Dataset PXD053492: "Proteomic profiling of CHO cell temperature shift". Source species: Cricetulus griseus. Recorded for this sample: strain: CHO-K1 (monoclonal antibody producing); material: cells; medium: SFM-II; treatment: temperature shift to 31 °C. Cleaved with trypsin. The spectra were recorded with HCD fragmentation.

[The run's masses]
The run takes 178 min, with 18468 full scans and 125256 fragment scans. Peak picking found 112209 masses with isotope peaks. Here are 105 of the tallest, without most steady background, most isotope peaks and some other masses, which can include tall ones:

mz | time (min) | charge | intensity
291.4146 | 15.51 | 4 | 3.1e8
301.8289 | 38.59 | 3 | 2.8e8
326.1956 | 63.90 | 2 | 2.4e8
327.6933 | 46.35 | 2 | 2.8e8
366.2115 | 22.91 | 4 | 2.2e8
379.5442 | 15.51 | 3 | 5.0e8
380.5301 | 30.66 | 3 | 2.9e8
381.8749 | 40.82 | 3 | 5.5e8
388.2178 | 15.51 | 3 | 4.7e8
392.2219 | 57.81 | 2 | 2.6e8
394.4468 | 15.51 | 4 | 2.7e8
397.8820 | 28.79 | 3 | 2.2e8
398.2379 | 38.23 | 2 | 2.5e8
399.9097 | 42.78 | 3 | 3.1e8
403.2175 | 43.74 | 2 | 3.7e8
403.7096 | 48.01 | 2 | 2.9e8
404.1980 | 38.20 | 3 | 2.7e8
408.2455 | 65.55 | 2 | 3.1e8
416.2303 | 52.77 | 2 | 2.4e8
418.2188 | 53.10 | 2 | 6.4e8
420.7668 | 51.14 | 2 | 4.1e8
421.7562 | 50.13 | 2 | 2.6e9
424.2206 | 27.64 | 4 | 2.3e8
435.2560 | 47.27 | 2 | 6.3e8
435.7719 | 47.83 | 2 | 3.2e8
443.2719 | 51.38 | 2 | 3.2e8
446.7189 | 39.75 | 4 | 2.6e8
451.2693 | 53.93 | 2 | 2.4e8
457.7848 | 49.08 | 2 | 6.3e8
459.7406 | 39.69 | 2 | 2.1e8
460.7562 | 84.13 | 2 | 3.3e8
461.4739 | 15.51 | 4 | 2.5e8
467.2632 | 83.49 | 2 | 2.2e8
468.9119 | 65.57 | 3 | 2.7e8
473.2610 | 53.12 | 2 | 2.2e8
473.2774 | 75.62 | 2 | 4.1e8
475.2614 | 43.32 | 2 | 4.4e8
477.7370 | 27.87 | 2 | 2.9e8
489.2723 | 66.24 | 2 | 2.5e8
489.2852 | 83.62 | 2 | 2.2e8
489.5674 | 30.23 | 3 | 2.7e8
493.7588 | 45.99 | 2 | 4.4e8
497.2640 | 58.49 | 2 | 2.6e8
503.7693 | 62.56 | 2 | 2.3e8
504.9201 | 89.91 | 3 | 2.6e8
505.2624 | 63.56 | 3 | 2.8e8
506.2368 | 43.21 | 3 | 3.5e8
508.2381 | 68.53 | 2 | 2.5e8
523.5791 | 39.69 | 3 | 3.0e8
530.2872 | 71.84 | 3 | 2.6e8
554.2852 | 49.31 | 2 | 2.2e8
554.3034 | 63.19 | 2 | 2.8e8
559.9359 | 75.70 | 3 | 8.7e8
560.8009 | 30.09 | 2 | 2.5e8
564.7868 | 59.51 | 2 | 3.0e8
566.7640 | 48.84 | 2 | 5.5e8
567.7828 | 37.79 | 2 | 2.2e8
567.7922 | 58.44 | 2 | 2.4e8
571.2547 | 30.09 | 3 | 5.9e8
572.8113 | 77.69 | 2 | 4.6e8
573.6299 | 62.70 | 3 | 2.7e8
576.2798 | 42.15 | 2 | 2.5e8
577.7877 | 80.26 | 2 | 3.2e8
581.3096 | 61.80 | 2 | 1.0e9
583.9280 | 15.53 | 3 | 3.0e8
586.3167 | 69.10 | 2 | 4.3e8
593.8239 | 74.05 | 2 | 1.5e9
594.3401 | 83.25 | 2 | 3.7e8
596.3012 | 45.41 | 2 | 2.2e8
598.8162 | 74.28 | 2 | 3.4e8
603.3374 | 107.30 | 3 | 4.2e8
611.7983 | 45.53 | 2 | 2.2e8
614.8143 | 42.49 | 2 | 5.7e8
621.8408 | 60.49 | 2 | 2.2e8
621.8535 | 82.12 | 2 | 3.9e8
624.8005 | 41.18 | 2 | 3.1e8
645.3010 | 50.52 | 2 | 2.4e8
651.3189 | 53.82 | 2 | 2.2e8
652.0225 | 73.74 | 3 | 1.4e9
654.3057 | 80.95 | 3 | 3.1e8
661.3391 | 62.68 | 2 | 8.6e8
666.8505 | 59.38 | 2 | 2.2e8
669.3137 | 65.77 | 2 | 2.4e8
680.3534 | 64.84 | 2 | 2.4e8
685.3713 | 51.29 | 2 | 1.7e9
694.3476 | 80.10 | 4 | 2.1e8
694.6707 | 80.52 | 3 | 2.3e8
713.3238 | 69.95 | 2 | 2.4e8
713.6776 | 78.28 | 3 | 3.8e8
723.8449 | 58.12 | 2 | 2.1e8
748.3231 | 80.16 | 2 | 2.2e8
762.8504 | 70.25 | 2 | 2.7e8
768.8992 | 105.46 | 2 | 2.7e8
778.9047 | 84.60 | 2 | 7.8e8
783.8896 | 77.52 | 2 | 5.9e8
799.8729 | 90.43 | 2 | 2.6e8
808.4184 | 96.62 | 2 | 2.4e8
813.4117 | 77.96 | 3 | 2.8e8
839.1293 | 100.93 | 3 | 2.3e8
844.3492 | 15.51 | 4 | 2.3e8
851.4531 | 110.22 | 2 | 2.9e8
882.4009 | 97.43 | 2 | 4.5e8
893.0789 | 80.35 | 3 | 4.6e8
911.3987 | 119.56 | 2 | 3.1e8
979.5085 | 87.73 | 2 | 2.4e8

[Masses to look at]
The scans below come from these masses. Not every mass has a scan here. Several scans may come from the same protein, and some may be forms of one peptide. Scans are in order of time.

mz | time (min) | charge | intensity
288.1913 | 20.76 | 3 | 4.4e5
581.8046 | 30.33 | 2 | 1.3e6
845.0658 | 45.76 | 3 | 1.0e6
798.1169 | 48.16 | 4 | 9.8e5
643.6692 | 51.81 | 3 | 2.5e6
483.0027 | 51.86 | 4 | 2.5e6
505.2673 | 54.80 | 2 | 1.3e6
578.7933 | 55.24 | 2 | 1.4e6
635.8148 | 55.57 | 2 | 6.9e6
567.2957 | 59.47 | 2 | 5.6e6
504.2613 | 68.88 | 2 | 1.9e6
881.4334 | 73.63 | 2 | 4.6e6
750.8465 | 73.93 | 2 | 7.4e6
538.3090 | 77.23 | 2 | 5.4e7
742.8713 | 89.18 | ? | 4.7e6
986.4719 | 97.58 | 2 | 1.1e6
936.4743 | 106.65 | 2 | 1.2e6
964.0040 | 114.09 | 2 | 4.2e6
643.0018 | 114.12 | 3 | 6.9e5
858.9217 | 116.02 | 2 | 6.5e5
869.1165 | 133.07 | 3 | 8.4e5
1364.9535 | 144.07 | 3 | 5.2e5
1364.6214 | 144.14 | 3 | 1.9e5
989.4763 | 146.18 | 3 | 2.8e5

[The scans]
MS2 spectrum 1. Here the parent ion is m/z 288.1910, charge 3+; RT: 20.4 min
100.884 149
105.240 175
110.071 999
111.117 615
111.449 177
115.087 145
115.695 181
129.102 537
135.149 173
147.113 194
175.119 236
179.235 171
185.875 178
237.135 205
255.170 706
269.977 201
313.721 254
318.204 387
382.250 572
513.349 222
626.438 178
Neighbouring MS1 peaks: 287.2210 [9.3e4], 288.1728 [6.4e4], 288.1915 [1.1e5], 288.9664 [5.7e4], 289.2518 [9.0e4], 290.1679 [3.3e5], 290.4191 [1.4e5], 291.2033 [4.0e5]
Ranked matches: {"VHLRPLK": "confident, 99%"}
Source protein: AFG3-like protein 2 isoform X2 (Afg3l2, A0A9J7JHN4)
Annotation: [(110.071, "imm(H)"), (129.102, "y1-H2O"), (147.113, "y1"), (237.135, "b2"), (255.170, "y6³⁺"), (313.721, "y5²⁺"), (382.250, "y6²⁺"), (513.349, "y4"), (626.438, "y5")]

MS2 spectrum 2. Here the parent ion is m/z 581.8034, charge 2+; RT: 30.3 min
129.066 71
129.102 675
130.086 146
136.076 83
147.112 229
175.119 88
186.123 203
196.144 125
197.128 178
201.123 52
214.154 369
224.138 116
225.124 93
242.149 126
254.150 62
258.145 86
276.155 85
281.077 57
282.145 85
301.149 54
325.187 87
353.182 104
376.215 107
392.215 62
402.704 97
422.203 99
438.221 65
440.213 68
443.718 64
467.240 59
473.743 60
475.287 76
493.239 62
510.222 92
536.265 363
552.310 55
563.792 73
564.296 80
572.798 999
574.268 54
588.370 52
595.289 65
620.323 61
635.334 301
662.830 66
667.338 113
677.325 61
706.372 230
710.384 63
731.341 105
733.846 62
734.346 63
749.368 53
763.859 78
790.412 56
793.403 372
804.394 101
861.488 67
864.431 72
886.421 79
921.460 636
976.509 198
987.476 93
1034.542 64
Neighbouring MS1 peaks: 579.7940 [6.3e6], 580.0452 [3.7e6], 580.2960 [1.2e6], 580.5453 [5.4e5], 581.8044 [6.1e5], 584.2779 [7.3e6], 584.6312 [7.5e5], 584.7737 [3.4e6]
Ranked matches: {"QLGASAVGSSSAK": "confident, 99%"}
Source protein: Tetratricopeptide repeat protein 39B (Ttc39b, A0A9J7JEP5)
Annotation: [(129.066, "int(GA)"), (129.102, "y1-H2O"), (130.086, "y1-NH3"), (147.112, "y1"), (201.123, "y2-NH3"), (214.154, "a2"), (224.138, "b2-H2O"), (225.124, "b2-NH3"), (242.149, "b2"), (258.145, "int(SAV)"), (282.145, "b3-NH3"), (353.182, "b4-NH3"), (392.215, "y4"), (440.213, "b5-NH3"), (536.265, "y6"), (572.798, "p-H2O²⁺"), (635.334, "y7"), (667.338, "b8-NH3"), (706.372, "y8"), (793.403, "y9"), (864.431, "y10"), (921.460, "y11"), (1034.542, "y12")]

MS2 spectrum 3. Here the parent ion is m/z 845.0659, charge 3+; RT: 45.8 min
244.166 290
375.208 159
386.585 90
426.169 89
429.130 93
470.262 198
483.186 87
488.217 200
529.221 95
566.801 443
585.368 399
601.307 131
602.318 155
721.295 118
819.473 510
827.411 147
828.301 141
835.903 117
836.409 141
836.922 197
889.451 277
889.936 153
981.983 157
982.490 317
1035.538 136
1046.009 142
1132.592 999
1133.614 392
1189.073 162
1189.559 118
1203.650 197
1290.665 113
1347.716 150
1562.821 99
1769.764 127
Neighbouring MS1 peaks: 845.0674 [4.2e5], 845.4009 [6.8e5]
Ranked matches: {"GVDGNGAGQSQAGSGSAPSEPHPVLEK": "probable, 90%"}
Source protein: YTH domain-containing family protein (Ythdf2, A0A8C2MDM8)
Annotation: [(426.169, "b5-NH3"), (483.186, "b6-NH3"), (566.801, "y10²⁺"), (585.368, "y5"), (602.318, "y11²⁺"), (819.473, "y7"), (836.922, "y17-H2O²⁺"), (889.451, "y18²⁺"), (981.983, "y20²⁺"), (982.490, "y20²⁺+i"), (1035.538, "y9"), (1046.009, "y22²⁺"), (1132.592, "y10"), (1189.073, "y25²⁺"), (1203.650, "y11"), (1290.665, "y12"), (1347.716, "y13")]

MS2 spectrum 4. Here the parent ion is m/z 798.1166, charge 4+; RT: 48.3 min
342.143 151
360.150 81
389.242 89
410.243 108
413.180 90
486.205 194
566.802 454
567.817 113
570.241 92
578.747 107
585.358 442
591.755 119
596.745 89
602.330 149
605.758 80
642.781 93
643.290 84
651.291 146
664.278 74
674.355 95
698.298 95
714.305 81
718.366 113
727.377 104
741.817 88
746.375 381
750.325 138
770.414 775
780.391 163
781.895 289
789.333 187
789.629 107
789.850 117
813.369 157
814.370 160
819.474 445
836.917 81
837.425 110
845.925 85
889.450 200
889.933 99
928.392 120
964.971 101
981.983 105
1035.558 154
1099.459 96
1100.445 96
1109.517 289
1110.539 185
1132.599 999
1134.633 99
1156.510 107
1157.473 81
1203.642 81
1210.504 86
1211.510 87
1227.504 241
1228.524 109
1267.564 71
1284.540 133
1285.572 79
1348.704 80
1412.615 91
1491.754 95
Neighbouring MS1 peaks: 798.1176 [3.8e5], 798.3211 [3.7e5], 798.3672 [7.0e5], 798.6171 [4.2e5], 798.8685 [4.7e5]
Against scan 3, this peptide measures about 656.26 Da heavier. The peaks in common include that scan's y7, y9, y10, y10²⁺, y11, y11²⁺, y18²⁺ and y20²⁺.
Ranked matches: {"GSGFGHNGVDGNGAGQSQAGSGSAPSEPHPVLEK": "confident, 99%"}
Source protein: YTH domain-containing family protein (Ythdf2, A0A8C2MDM8)
Annotation: [(389.242, "y3"), (410.243, "y7²⁺"), (566.802, "y10²⁺"), (570.241, "b13-NH3²⁺"), (578.747, "b13²⁺"), (585.358, "y5"), (602.330, "y11²⁺"), (605.758, "b14-NH3²⁺"), (642.781, "b15²⁺"), (674.355, "y13²⁺"), (698.298, "b16-NH3²⁺"), (714.305, "b8"), (741.817, "b17-NH3²⁺"), (746.375, "y15²⁺"), (750.325, "b17²⁺"), (781.895, "y16²⁺"), (813.369, "b9"), (814.370, "b9+i"), (819.474, "y7"), (836.917, "y17-H2O²⁺"), (837.425, "y17-NH3²⁺"), (845.925, "y17²⁺"), (889.450, "y18²⁺"), (928.392, "b10"), (981.983, "y20²⁺"), (1035.558, "y9"), (1099.459, "b12"), (1132.599, "y10"), (1203.642, "y11"), (1210.504, "b14-NH3"), (1211.510, "b14-NH3+i"), (1227.504, "b14"), (1284.540, "b15"), (1412.615, "b16"), (1491.754, "y15")]

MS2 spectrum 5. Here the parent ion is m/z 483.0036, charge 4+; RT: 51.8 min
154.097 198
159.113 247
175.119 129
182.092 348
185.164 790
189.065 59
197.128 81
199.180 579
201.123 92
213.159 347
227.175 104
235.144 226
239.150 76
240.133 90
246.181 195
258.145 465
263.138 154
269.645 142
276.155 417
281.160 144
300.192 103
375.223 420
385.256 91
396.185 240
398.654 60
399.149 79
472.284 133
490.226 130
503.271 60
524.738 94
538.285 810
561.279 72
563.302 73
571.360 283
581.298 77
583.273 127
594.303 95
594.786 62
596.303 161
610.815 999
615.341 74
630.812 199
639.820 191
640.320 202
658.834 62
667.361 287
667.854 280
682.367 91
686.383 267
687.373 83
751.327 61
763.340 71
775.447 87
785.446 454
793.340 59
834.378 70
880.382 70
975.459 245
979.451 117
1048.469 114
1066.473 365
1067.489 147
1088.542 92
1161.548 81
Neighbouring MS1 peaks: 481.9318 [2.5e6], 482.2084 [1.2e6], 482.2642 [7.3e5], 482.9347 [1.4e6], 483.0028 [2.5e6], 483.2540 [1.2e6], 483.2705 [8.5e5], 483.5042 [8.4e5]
Ranked matches: {"IVSVEKHPDADSLYVEK": "confident, 99%"}
Source protein: Tyrosine--tRNA ligase (Yars1, A0A8C2LU27)
Annotation: [(185.164, "a2"), (213.159, "b2"), (258.145, "y2-H2O"), (269.645, "y4²⁺"), (276.155, "y2"), (300.192, "b3"), (375.223, "y3"), (399.149, "int(PDAD)"), (503.271, "b9²⁺"), (538.285, "y4"), (596.303, "b11²⁺"), (630.812, "b12-H2O²⁺"), (639.820, "b12²⁺"), (640.320, "b12²⁺+i"), (775.447, "b7-H2O")]

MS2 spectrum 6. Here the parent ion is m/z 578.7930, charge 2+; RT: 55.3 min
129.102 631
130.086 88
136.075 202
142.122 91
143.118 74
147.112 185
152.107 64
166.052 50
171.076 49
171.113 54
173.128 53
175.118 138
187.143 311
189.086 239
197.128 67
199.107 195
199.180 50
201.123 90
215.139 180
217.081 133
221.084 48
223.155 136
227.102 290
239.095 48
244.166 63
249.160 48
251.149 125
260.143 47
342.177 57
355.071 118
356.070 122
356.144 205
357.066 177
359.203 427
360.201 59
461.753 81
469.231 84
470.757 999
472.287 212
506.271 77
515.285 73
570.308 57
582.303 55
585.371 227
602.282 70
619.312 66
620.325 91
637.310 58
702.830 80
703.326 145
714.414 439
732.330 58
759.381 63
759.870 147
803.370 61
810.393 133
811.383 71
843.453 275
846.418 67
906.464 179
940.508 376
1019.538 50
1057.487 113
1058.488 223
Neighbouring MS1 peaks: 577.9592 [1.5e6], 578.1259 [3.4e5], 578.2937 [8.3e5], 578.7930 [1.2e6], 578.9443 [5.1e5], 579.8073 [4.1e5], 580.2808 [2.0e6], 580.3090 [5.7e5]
Ranked matches: {"SEPEEIIPSR": "confident, 99%"}
Source protein: Tyrosine--tRNA ligase (Yars1, A0A8C2LU27)
Annotation: [(175.118, "y1"), (189.086, "a2"), (217.081, "b2"), (342.177, "y3-NH3"), (356.144, "int(EPE)"), (359.203, "y3"), (461.753, "y8-H2O²⁺"), (469.231, "int(PEEI)"), (470.757, "y8²⁺"), (472.287, "y4"), (585.371, "y5"), (714.414, "y6"), (843.453, "y7"), (940.508, "y8")]

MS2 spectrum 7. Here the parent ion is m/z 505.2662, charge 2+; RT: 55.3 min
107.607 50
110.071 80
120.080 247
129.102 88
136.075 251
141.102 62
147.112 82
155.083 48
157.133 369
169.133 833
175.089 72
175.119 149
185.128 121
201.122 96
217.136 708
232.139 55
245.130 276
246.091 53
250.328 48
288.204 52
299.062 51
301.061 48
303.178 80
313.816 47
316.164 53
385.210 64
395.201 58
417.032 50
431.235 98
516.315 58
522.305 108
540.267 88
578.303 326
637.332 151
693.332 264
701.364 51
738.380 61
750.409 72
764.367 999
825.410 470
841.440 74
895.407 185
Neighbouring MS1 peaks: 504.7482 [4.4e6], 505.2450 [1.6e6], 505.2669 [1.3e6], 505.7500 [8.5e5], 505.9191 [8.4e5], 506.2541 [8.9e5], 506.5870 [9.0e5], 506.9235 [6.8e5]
Ranked matches: {"ALSTDYALR": "confident, 99%"}
Source protein: Notchless protein homolog 1 (Nle1, A0A8C2LPZ9)
Annotation: [(136.075, "imm(Y)"), (157.133, "a2"), (175.119, "y1"), (185.128, "b2"), (288.204, "y2"), (522.305, "y4"), (637.332, "y5"), (738.380, "y6"), (825.410, "y7")]

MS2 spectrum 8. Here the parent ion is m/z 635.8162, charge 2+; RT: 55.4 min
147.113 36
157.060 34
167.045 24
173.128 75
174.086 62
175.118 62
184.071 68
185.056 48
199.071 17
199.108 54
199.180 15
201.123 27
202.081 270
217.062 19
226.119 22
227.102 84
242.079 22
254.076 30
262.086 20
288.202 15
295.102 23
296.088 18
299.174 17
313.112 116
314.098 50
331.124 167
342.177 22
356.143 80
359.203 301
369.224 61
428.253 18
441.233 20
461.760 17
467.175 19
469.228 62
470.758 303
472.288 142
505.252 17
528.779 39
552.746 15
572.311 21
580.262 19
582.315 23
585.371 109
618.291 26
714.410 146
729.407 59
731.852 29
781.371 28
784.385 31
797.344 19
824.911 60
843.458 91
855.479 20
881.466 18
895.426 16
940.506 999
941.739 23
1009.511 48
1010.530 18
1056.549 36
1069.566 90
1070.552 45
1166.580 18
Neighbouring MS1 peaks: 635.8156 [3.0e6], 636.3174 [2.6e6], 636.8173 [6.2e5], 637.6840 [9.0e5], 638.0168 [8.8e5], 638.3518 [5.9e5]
Compared with scan 6, this peptide measures about 114.05 Da heavier. Recurring here: that scan's y1, y3, y4, y5, y6, y7, y8 and y8²⁺. Shifted by that mass: scan 6's b2 to 331.124 (b3 here).
Ranked matches: {"NSEPEEIIPSR": "confident, 99%"}
Source protein: Tyrosine--tRNA ligase (Yars1, A0A8C2LU27)
Annotation: [(174.086, "a2"), (175.118, "y1"), (184.071, "b2-H2O"), (185.056, "b2-NH3"), (199.108, "int(EP-CO)"), (202.081, "b2"), (227.102, "int(EP)"), (313.112, "b3-H2O"), (314.098, "b3-NH3"), (331.124, "b3"), (342.177, "y3-NH3"), (356.143, "int(EPE)"), (359.203, "y3"), (469.228, "int(PEEI)"), (470.758, "y8²⁺"), (472.288, "y4"), (582.315, "int(PEEII)"), (585.371, "y5"), (714.410, "y6"), (843.458, "y7"), (940.506, "y8")]

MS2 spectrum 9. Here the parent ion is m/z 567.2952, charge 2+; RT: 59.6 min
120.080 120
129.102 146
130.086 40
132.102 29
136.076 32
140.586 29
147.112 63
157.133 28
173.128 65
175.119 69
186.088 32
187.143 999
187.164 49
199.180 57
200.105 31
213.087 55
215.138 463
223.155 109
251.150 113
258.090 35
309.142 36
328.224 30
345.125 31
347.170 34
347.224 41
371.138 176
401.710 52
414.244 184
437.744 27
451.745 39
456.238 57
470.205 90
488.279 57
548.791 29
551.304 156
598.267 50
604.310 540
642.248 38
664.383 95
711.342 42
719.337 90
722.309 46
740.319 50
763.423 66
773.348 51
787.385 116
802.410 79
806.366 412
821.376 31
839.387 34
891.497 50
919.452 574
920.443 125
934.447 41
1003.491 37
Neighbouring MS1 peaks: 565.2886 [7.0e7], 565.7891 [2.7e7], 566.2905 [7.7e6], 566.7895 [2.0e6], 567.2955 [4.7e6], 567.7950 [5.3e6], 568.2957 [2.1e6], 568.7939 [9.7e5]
Ranked matches: {"TLISDPC(cam)SIK": "confident, 99%"}
Source protein: Protein arginine N-methyltransferase 3 (Prmt3, A0A8C2QFL4)
Annotation: [(129.102, "y1-H2O"), (130.086, "y1-NH3"), (147.112, "y1"), (187.143, "a2"), (213.087, "int(DP)"), (215.138, "b2"), (258.090, "int(PC(cam))"), (328.224, "b3"), (347.224, "y3"), (604.310, "y5"), (719.337, "y6"), (806.366, "y7"), (919.452, "y8")]

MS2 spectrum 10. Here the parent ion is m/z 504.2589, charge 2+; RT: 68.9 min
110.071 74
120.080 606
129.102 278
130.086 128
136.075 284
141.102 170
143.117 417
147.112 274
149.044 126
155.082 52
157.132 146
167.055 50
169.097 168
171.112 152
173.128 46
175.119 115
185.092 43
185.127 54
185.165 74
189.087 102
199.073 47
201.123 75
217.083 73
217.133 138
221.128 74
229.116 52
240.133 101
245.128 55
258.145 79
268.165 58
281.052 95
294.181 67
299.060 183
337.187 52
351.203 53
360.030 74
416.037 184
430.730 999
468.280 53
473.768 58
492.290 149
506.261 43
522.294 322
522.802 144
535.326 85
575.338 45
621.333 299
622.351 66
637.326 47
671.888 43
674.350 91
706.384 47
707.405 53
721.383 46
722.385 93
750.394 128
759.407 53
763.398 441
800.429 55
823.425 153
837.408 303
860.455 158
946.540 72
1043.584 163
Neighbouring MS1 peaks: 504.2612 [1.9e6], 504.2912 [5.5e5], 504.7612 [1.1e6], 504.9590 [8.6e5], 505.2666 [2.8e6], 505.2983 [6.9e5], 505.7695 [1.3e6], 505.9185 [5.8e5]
Ranked matches: {"FPGMEVTVK": "probable, 90%"}
Source protein: Ribonuclease (Rnaseh2a, A0A061IEF9)
Annotation: [(120.080, "imm(F)"), (129.102, "y1-H2O"), (130.086, "y1-NH3"), (147.112, "y1"), (217.133, "a2"), (245.128, "b2"), (430.730, "y8²⁺"), (575.338, "y5"), (706.384, "y6"), (763.398, "y7"), (860.455, "y8")]
Likely also present: PAVSLPPKENALFK (3+), giving b2 169.097, b3 268.165, y2 294.181, b5 468.280, y6 721.383, y9 1043.584

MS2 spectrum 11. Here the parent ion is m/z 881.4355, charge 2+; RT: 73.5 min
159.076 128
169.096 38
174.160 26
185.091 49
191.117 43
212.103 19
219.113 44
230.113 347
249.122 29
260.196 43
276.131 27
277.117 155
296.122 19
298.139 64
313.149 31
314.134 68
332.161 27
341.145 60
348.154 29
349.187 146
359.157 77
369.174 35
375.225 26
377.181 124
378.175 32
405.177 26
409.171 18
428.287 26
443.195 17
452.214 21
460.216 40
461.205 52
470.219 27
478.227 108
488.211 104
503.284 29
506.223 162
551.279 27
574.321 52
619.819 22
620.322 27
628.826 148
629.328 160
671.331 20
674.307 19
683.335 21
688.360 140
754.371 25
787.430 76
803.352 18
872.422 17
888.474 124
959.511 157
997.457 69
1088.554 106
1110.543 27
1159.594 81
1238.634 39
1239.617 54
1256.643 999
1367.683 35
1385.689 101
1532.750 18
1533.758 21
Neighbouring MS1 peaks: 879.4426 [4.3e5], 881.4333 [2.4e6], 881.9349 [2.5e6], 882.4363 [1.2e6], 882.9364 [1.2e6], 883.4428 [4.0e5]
Ranked matches: {"TGAFEPAEATVNAQDLK": "confident, 99%"}
Source protein: Notchless protein homolog 1 (Nle1, A0A8C2LPZ9)
Annotation: [(159.076, "b2"), (169.096, "int(PA)"), (191.117, "int(AF-CO)"), (212.103, "b3-H2O"), (219.113, "int(AF)"), (230.113, "b3"), (249.122, "int(FE-CO)"), (260.196, "y2"), (276.131, "int(GAF)"), (277.117, "int(FE)"), (298.139, "int(EPA)"), (348.154, "int(AFE)"), (349.187, "a4"), (369.174, "int(PAEA)"), (375.225, "y3"), (377.181, "b4"), (405.177, "int(GAFE)"), (478.227, "a5"), (488.211, "b5-H2O"), (503.284, "y4"), (506.223, "b5"), (574.321, "y5"), (619.819, "y12-H2O²⁺"), (620.322, "y12-H2O²⁺+i"), (628.826, "y12²⁺"), (629.328, "y12²⁺+i"), (671.331, "y6-NH3"), (674.307, "b7"), (688.360, "y6"), (787.430, "y7"), (803.352, "b8"), (872.422, "p-H2O²⁺"), (888.474, "y8"), (959.511, "y9"), (1088.554, "y10"), (1159.594, "y11"), (1238.634, "y12-H2O"), (1239.617, "y12-NH3"), (1256.643, "y12"), (1367.683, "y13-H2O"), (1385.689, "y13"), (1532.750, "y14"), (1533.758, "y14+i")]

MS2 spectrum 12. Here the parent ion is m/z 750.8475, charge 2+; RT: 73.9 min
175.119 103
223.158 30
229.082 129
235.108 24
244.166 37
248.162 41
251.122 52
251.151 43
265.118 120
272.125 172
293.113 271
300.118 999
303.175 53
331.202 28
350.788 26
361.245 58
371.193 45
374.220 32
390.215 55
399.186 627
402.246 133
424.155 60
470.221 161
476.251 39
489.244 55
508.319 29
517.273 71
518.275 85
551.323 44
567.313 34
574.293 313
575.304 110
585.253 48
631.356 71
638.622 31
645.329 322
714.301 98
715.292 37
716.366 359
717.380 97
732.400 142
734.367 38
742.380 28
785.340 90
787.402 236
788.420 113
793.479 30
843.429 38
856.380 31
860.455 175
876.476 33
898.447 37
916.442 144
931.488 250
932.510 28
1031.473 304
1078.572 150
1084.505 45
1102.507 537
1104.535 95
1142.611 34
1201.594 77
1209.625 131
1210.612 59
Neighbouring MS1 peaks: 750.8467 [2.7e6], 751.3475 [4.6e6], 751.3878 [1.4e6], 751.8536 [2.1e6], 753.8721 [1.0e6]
Ranked matches: {"(ac)-ADAVADEAAAGDVQR": "confident, 99%"}
Source protein: Notchless protein homolog 1 (Nle1, A0A8C2LPZ9)
Annotation: [(175.119, "y1"), (229.082, "b2"), (272.125, "a3"), (300.118, "b3"), (303.175, "y2"), (371.193, "a4"), (399.186, "b4"), (402.246, "y3"), (470.221, "b5"), (517.273, "y4"), (574.293, "y5"), (585.253, "b6"), (645.329, "y6"), (714.301, "b7"), (716.366, "y7"), (785.340, "b8"), (787.402, "y8"), (856.380, "b9"), (898.447, "y9-H2O"), (916.442, "y9"), (1031.473, "y10"), (1084.505, "y11-H2O"), (1102.507, "y11"), (1201.594, "y12")]

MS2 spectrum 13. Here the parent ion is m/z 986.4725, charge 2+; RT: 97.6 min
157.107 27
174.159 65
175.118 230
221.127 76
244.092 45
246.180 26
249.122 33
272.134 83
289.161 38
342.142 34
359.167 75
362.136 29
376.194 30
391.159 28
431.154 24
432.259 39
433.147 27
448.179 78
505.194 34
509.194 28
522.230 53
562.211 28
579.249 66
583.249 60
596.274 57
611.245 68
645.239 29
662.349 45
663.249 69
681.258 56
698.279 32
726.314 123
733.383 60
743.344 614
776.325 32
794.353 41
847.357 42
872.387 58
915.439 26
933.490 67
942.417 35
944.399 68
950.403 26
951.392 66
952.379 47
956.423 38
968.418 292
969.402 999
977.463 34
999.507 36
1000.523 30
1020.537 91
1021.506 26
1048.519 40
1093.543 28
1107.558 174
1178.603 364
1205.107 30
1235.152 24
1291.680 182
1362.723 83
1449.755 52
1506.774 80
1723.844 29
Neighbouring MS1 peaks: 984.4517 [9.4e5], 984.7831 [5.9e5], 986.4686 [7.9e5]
Ranked matches: {"TFGC(cam)GSAIASSSLATEWVK": "confident, 99%"}
Source protein: Iron-sulfur cluster assembly enzyme ISCU (Iscu, A0A8C2MLL3)
Annotation: [(221.127, "a2"), (246.180, "y2"), (249.122, "b2"), (432.259, "y3"), (505.194, "b5-H2O"), (662.349, "y5"), (663.249, "b7-H2O"), (681.258, "b7"), (733.383, "y6"), (776.325, "b8-H2O"), (794.353, "b8"), (933.490, "y8"), (977.463, "p-H2O²⁺"), (1020.537, "y9"), (1107.558, "y10"), (1178.603, "y11"), (1291.680, "y12"), (1362.723, "y13"), (1449.755, "y14"), (1506.774, "y15"), (1723.844, "y17")]

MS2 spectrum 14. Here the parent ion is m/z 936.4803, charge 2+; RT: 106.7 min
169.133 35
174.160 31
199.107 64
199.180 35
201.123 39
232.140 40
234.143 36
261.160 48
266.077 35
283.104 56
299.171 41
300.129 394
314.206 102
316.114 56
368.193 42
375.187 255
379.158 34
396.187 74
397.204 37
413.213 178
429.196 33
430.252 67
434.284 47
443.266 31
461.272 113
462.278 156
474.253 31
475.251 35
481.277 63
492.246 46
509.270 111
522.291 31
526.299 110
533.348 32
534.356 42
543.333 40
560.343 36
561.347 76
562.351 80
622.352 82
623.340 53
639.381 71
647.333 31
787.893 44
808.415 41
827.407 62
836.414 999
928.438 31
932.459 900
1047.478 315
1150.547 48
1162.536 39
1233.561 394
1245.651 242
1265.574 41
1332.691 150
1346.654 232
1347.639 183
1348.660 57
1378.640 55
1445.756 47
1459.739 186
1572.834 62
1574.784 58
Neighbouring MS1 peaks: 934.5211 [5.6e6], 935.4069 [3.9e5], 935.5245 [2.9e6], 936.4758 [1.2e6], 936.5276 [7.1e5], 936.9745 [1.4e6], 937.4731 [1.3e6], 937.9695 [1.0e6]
Ranked matches: {"NGQILLWDPSTGMQVGR": "probable, 90%"}
Source protein: Notchless protein homolog 1 (Nle1, A0A8C2LPZ9)
Annotation: [(232.140, "y2"), (283.104, "b3-NH3"), (299.171, "int(GQI)"), (300.129, "b3"), (396.187, "b4-NH3"), (413.213, "b4"), (509.270, "b5-NH3"), (526.299, "b5"), (622.352, "b6-NH3"), (639.381, "b6"), (647.333, "y6"), (932.459, "y9"), (1047.478, "y10"), (1233.561, "y11"), (1346.654, "y12"), (1459.739, "y13"), (1572.834, "y14")]

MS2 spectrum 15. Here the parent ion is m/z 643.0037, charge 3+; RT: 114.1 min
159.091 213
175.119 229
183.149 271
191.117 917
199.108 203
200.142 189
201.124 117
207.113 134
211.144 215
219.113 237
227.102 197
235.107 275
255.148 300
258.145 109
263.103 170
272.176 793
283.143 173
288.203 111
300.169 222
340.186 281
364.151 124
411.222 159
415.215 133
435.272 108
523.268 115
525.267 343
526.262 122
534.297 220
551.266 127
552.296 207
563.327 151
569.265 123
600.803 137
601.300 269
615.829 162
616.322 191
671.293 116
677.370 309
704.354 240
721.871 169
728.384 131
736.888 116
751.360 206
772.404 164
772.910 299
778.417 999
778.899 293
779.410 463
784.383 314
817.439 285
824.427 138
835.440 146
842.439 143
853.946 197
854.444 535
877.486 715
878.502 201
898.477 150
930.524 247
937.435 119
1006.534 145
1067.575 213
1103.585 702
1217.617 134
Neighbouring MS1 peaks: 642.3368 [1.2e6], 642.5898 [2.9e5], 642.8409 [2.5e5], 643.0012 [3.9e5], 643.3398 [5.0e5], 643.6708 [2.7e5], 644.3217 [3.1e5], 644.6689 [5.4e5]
Ranked matches: {"WLPLEANPEVTNQFLR": "confident, 99%"}
Source protein: Ubiquitin carboxyl-terminal hydrolase (A0A8C2QH26)
Annotation: [(159.091, "imm(W)"), (175.119, "y1"), (272.176, "a2"), (288.203, "y2"), (300.169, "b2"), (340.186, "int(PLE)"), (411.222, "int(PLEA)"), (435.272, "y3"), (525.267, "int(PLEAN)"), (552.296, "y9²⁺"), (563.327, "y4"), (600.803, "y10-NH3²⁺"), (677.370, "y5"), (778.417, "y6"), (824.427, "b7"), (877.486, "y7"), (1006.534, "y8"), (1103.585, "y9"), (1217.617, "y10")]
Likely also present: AFYAELYHIISNNLEK (3+), giving b2 219.113, y6 704.354, y7 817.439, y8 930.524, y9 1067.575

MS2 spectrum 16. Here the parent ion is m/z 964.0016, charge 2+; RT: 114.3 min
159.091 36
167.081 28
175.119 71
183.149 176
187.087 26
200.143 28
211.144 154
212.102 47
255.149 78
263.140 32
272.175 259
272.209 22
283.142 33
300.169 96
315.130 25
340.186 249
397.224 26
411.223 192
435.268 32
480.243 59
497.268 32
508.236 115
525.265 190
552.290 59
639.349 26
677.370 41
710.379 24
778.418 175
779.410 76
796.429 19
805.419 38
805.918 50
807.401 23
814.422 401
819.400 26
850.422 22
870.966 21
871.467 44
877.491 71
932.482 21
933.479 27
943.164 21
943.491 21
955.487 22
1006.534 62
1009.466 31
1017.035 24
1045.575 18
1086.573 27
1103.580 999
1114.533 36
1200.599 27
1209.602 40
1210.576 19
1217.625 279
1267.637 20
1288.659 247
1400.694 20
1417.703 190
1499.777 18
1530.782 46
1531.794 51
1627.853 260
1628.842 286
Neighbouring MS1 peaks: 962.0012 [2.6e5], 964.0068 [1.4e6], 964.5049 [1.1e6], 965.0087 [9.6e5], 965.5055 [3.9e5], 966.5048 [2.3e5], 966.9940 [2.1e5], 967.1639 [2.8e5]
Same neutral mass as scan 15, at another charge and at about the same time. The peaks in common include scan 15's y3, y5, y6, y7, y8, y9, y9²⁺ and y10.
Ranked matches: {"WLPLEANPEVTNQFLR": "confident, 99%"}
Source protein: Ubiquitin carboxyl-terminal hydrolase (A0A8C2QH26)
Annotation: [(159.091, "imm(W)"), (175.119, "y1"), (183.149, "int(LP-CO)"), (211.144, "int(LP)"), (212.102, "int(NP)"), (272.175, "a2"), (300.169, "b2"), (315.130, "int(EAN)"), (340.186, "int(PLE)"), (397.224, "b3"), (411.223, "int(PLEA)"), (435.268, "y3"), (525.265, "int(PLEAN)"), (552.290, "y9²⁺"), (639.349, "b5"), (677.370, "y5"), (710.379, "b6"), (778.418, "y6"), (805.419, "y14-H2O²⁺"), (805.918, "y14-H2O²⁺+i"), (807.401, "b7-NH3"), (814.422, "y14²⁺"), (870.966, "y15²⁺"), (877.491, "y7"), (955.487, "p-NH3²⁺"), (1006.534, "y8"), (1103.580, "y9"), (1200.599, "y10-NH3"), (1217.625, "y10"), (1288.659, "y11"), (1417.703, "y12"), (1530.782, "y13"), (1531.794, "y13+i"), (1627.853, "y14")]

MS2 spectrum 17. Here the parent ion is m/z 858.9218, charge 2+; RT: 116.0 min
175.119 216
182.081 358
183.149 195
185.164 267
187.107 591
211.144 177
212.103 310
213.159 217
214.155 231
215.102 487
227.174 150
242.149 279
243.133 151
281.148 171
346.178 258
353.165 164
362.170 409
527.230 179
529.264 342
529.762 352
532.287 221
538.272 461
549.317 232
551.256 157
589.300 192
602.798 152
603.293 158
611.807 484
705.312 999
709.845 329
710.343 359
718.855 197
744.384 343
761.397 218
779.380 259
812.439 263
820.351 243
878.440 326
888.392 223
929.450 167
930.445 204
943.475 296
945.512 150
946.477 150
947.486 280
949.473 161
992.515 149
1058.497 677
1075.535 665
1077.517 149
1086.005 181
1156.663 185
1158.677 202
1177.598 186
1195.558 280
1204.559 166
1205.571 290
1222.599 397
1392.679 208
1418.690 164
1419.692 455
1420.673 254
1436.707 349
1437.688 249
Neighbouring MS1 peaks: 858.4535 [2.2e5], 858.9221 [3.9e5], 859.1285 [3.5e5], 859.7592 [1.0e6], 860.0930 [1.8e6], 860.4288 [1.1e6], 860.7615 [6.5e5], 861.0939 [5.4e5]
Ranked matches: {"QLGLHPDWQFVDVY": "confident, 99%"}
Source protein: Ubiquitin carboxyl-terminal hydrolase (A0A8C2QH26)
Annotation: [(182.081, "y1"), (187.107, "int(VD-CO)"), (214.155, "a2"), (215.102, "int(VD)"), (242.149, "b2"), (281.148, "y2"), (362.170, "int(FVD)"), (527.230, "int(PDWQ)"), (529.264, "b9-H2O²⁺"), (529.762, "b9-NH3²⁺"), (532.287, "b5-NH3"), (538.272, "b9²⁺"), (549.317, "b5"), (602.798, "b10-H2O²⁺"), (603.293, "b10-NH3²⁺"), (611.807, "b10²⁺"), (709.845, "y11²⁺"), (710.343, "b12-NH3²⁺"), (718.855, "b12²⁺"), (761.397, "b7"), (930.445, "b8-NH3"), (947.486, "b8"), (1058.497, "b9-NH3"), (1075.535, "b9"), (1205.571, "b10-NH3"), (1222.599, "b10"), (1418.690, "y11"), (1419.692, "b12-NH3"), (1436.707, "b12")]

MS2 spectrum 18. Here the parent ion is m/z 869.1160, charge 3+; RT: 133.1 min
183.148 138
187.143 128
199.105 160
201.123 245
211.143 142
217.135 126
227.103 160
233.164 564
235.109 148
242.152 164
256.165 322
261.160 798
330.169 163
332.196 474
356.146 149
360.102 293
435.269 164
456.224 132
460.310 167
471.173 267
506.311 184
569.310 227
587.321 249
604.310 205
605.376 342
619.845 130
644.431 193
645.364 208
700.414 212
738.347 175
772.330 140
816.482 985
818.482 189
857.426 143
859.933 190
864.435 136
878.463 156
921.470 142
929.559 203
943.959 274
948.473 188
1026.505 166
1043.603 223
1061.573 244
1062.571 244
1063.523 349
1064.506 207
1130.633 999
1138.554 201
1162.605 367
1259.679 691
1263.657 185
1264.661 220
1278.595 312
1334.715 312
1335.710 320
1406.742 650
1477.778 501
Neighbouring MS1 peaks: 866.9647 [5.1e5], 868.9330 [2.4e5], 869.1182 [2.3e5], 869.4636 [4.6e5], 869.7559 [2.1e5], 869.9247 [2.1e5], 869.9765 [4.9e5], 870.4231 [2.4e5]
Ranked matches: {"AAILSMLPEEDVATTNENVVALFR with an M+2 precursor": "probable, 90%"}
Source protein: Tetratricopeptide repeat protein 39B (Ttc39b, A0A9J7JEP5)
Annotation: [(256.165, "b3"), (332.196, "int(ALF)"), (356.146, "int(PEE)"), (435.269, "y3"), (471.173, "int(PEED)"), (506.311, "y4"), (569.310, "b6-H2O"), (587.321, "b6"), (605.376, "y5"), (700.414, "b7"), (818.482, "y7"), (943.959, "y17-NH3²⁺"), (1061.573, "y9"), (1062.571, "y9+i"), (1162.605, "y10"), (1263.657, "y11"), (1264.661, "y11+i"), (1334.715, "y12"), (1335.710, "y12+i")]

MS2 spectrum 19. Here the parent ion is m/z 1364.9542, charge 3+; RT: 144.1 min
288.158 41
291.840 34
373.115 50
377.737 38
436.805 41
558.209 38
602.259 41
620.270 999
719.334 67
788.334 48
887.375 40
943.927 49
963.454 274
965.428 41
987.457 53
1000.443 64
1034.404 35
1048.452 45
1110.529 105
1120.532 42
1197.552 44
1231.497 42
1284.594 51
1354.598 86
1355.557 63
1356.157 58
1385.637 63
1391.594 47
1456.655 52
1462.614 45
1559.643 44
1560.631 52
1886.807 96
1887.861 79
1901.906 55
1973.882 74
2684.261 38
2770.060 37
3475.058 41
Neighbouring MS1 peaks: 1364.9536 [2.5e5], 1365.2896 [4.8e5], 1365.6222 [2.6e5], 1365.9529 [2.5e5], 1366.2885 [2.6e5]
Ranked matches: {"VELDADEDIFEDALETISISPSDMATSSFPFVPC(cam)DTK with an M+1 precursor": "probable, 90%"}
Source protein: Tetratricopeptide repeat protein 39B (Ttc39b, A0A9J7JEP5)
Annotation: [(373.115, "int(PC(cam)D)"), (602.259, "y5-H2O"), (620.270, "y5"), (719.334, "y6"), (887.375, "b8"), (943.927, "y17²⁺"), (963.454, "y8"), (1000.443, "b9"), (1110.529, "y9"), (1197.552, "y10"), (1284.594, "y11"), (1385.637, "y12"), (1391.594, "b12"), (1456.655, "y13"), (1462.614, "b13"), (1886.807, "y17"), (1973.882, "y18"), (2684.261, "y25-NH3")]

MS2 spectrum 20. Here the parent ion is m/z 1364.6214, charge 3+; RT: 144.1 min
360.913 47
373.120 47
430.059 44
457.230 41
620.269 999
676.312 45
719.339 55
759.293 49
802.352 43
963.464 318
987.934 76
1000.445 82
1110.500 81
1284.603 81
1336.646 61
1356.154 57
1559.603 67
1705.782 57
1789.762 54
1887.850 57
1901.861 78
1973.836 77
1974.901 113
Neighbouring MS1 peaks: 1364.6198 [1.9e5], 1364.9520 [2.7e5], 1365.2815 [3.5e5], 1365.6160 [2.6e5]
Ranked matches: {"VELDADEDIFEDALETISISPSDMATSSFPFVPC(cam)DTK": "possible, 60%"}
Source protein: Tetratricopeptide repeat protein 39B (Ttc39b, A0A9J7JEP5), if the peptide is right
Annotation: [(373.120, "int(PC(cam)D)"), (457.230, "b4"), (620.269, "y5"), (719.339, "y6"), (963.464, "y8"), (1000.445, "b9"), (1284.603, "y11"), (1789.762, "y16"), (1973.836, "y18")]

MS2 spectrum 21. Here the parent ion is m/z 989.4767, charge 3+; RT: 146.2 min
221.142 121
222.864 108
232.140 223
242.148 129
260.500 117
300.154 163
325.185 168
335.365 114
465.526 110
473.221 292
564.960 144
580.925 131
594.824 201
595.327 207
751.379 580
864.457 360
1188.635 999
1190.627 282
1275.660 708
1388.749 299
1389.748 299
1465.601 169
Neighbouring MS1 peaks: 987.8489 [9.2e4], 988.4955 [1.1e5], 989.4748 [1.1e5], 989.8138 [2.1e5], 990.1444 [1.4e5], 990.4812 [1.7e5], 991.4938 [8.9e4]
Ranked matches: {"MEEDGDFVGWALDILSPNLISTSMLGR": "probable, 90%"}
Source protein: Ribonuclease (Rnaseh2a, A0A061IEF9)
Annotation: [(232.140, "y2"), (300.154, "int(ALD)"), (325.185, "int(PNL)"), (594.824, "y11²⁺"), (595.327, "y11²⁺+i"), (751.379, "y7"), (864.457, "y8"), (1188.635, "y11"), (1275.660, "y12"), (1388.749, "y13"), (1389.748, "y13+i"), (1465.601, "b13")]

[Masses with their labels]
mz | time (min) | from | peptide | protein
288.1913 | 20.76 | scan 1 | VHLRPLK | Afg3l2
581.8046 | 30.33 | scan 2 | QLGASAVGSSSAK | Ttc39b
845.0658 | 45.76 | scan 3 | GVDGNGAGQSQAGSGSAPSEPHPVLEK | Ythdf2
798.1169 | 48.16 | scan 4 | GSGFGHNGVDGNGAGQSQAGSGSAPSEPHPVLEK | Ythdf2
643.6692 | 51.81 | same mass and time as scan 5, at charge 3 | IVSVEKHPDADSLYVEK | Yars1
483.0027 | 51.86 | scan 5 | IVSVEKHPDADSLYVEK | Yars1
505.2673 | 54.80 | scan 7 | ALSTDYALR | Nle1
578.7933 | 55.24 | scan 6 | SEPEEIIPSR | Yars1
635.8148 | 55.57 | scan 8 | NSEPEEIIPSR | Yars1
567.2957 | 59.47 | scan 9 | TLISDPC(cam)SIK | Prmt3
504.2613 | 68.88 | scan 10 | FPGMEVTVK | Rnaseh2a
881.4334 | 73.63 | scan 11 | TGAFEPAEATVNAQDLK | Nle1
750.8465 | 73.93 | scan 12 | (ac)-ADAVADEAAAGDVQR | Nle1
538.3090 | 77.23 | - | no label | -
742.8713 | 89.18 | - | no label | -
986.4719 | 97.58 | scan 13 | TFGC(cam)GSAIASSSLATEWVK | Iscu
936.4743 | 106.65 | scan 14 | NGQILLWDPSTGMQVGR | Nle1
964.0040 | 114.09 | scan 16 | WLPLEANPEVTNQFLR | Ubiquitin carboxyl-terminal hydrolase (A0A8C2QH26)
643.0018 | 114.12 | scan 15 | WLPLEANPEVTNQFLR | Ubiquitin carboxyl-terminal hydrolase (A0A8C2QH26)
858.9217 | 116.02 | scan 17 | QLGLHPDWQFVDVY | Ubiquitin carboxyl-terminal hydrolase (A0A8C2QH26)
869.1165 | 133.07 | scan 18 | AAILSMLPEEDVATTNENVVALFR with an M+2 precursor | Ttc39b
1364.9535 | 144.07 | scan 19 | VELDADEDIFEDALETISISPSDMATSSFPFVPC(cam)DTK with an M+1 precursor | Ttc39b
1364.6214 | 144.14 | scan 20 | VELDADEDIFEDALETISISPSDMATSSFPFVPC(cam)DTK (uncertain) | Ttc39b, if the peptide is right
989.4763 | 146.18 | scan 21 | MEEDGDFVGWALDILSPNLISTSMLGR | Rnaseh2a

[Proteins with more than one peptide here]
- Scans 2, 18 and 19: 3 peptides of Tetratricopeptide repeat protein 39B (Ttc39b, A0A9J7JEP5). These scans cover residues 8-44, 49-61 and 405-428 of its 613 residues. Scan 20 may belong here too.
- Scans 3 and 4: 2 peptides of YTH domain-containing family protein (Ythdf2, A0A8C2MDM8). These scans cover residues 358-391 of its 582 residues.
- Scans 5, 6 and 8: 3 peptides of Tyrosine--tRNA ligase (Yars1, A0A8C2LU27). These scans cover residues 393-403 and 411-427 of its 564 residues.
- Scans 7, 11, 12 and 14: 4 peptides of Notchless protein homolog 1 (Nle1, A0A8C2LPZ9). These scans cover residues 2-16, 177-193 and 294-319 of its 485 residues.
- Scans 10 and 21: 2 peptides of Ribonuclease (Rnaseh2a, A0A061IEF9). These scans cover residues 83-109 and 158-166 of its 302 residues.
- Scans 15, 16 and 17: 2 peptides of Ubiquitin carboxyl-terminal hydrolase (A0A8C2QH26). These scans cover residues 6-35 of its 230 residues.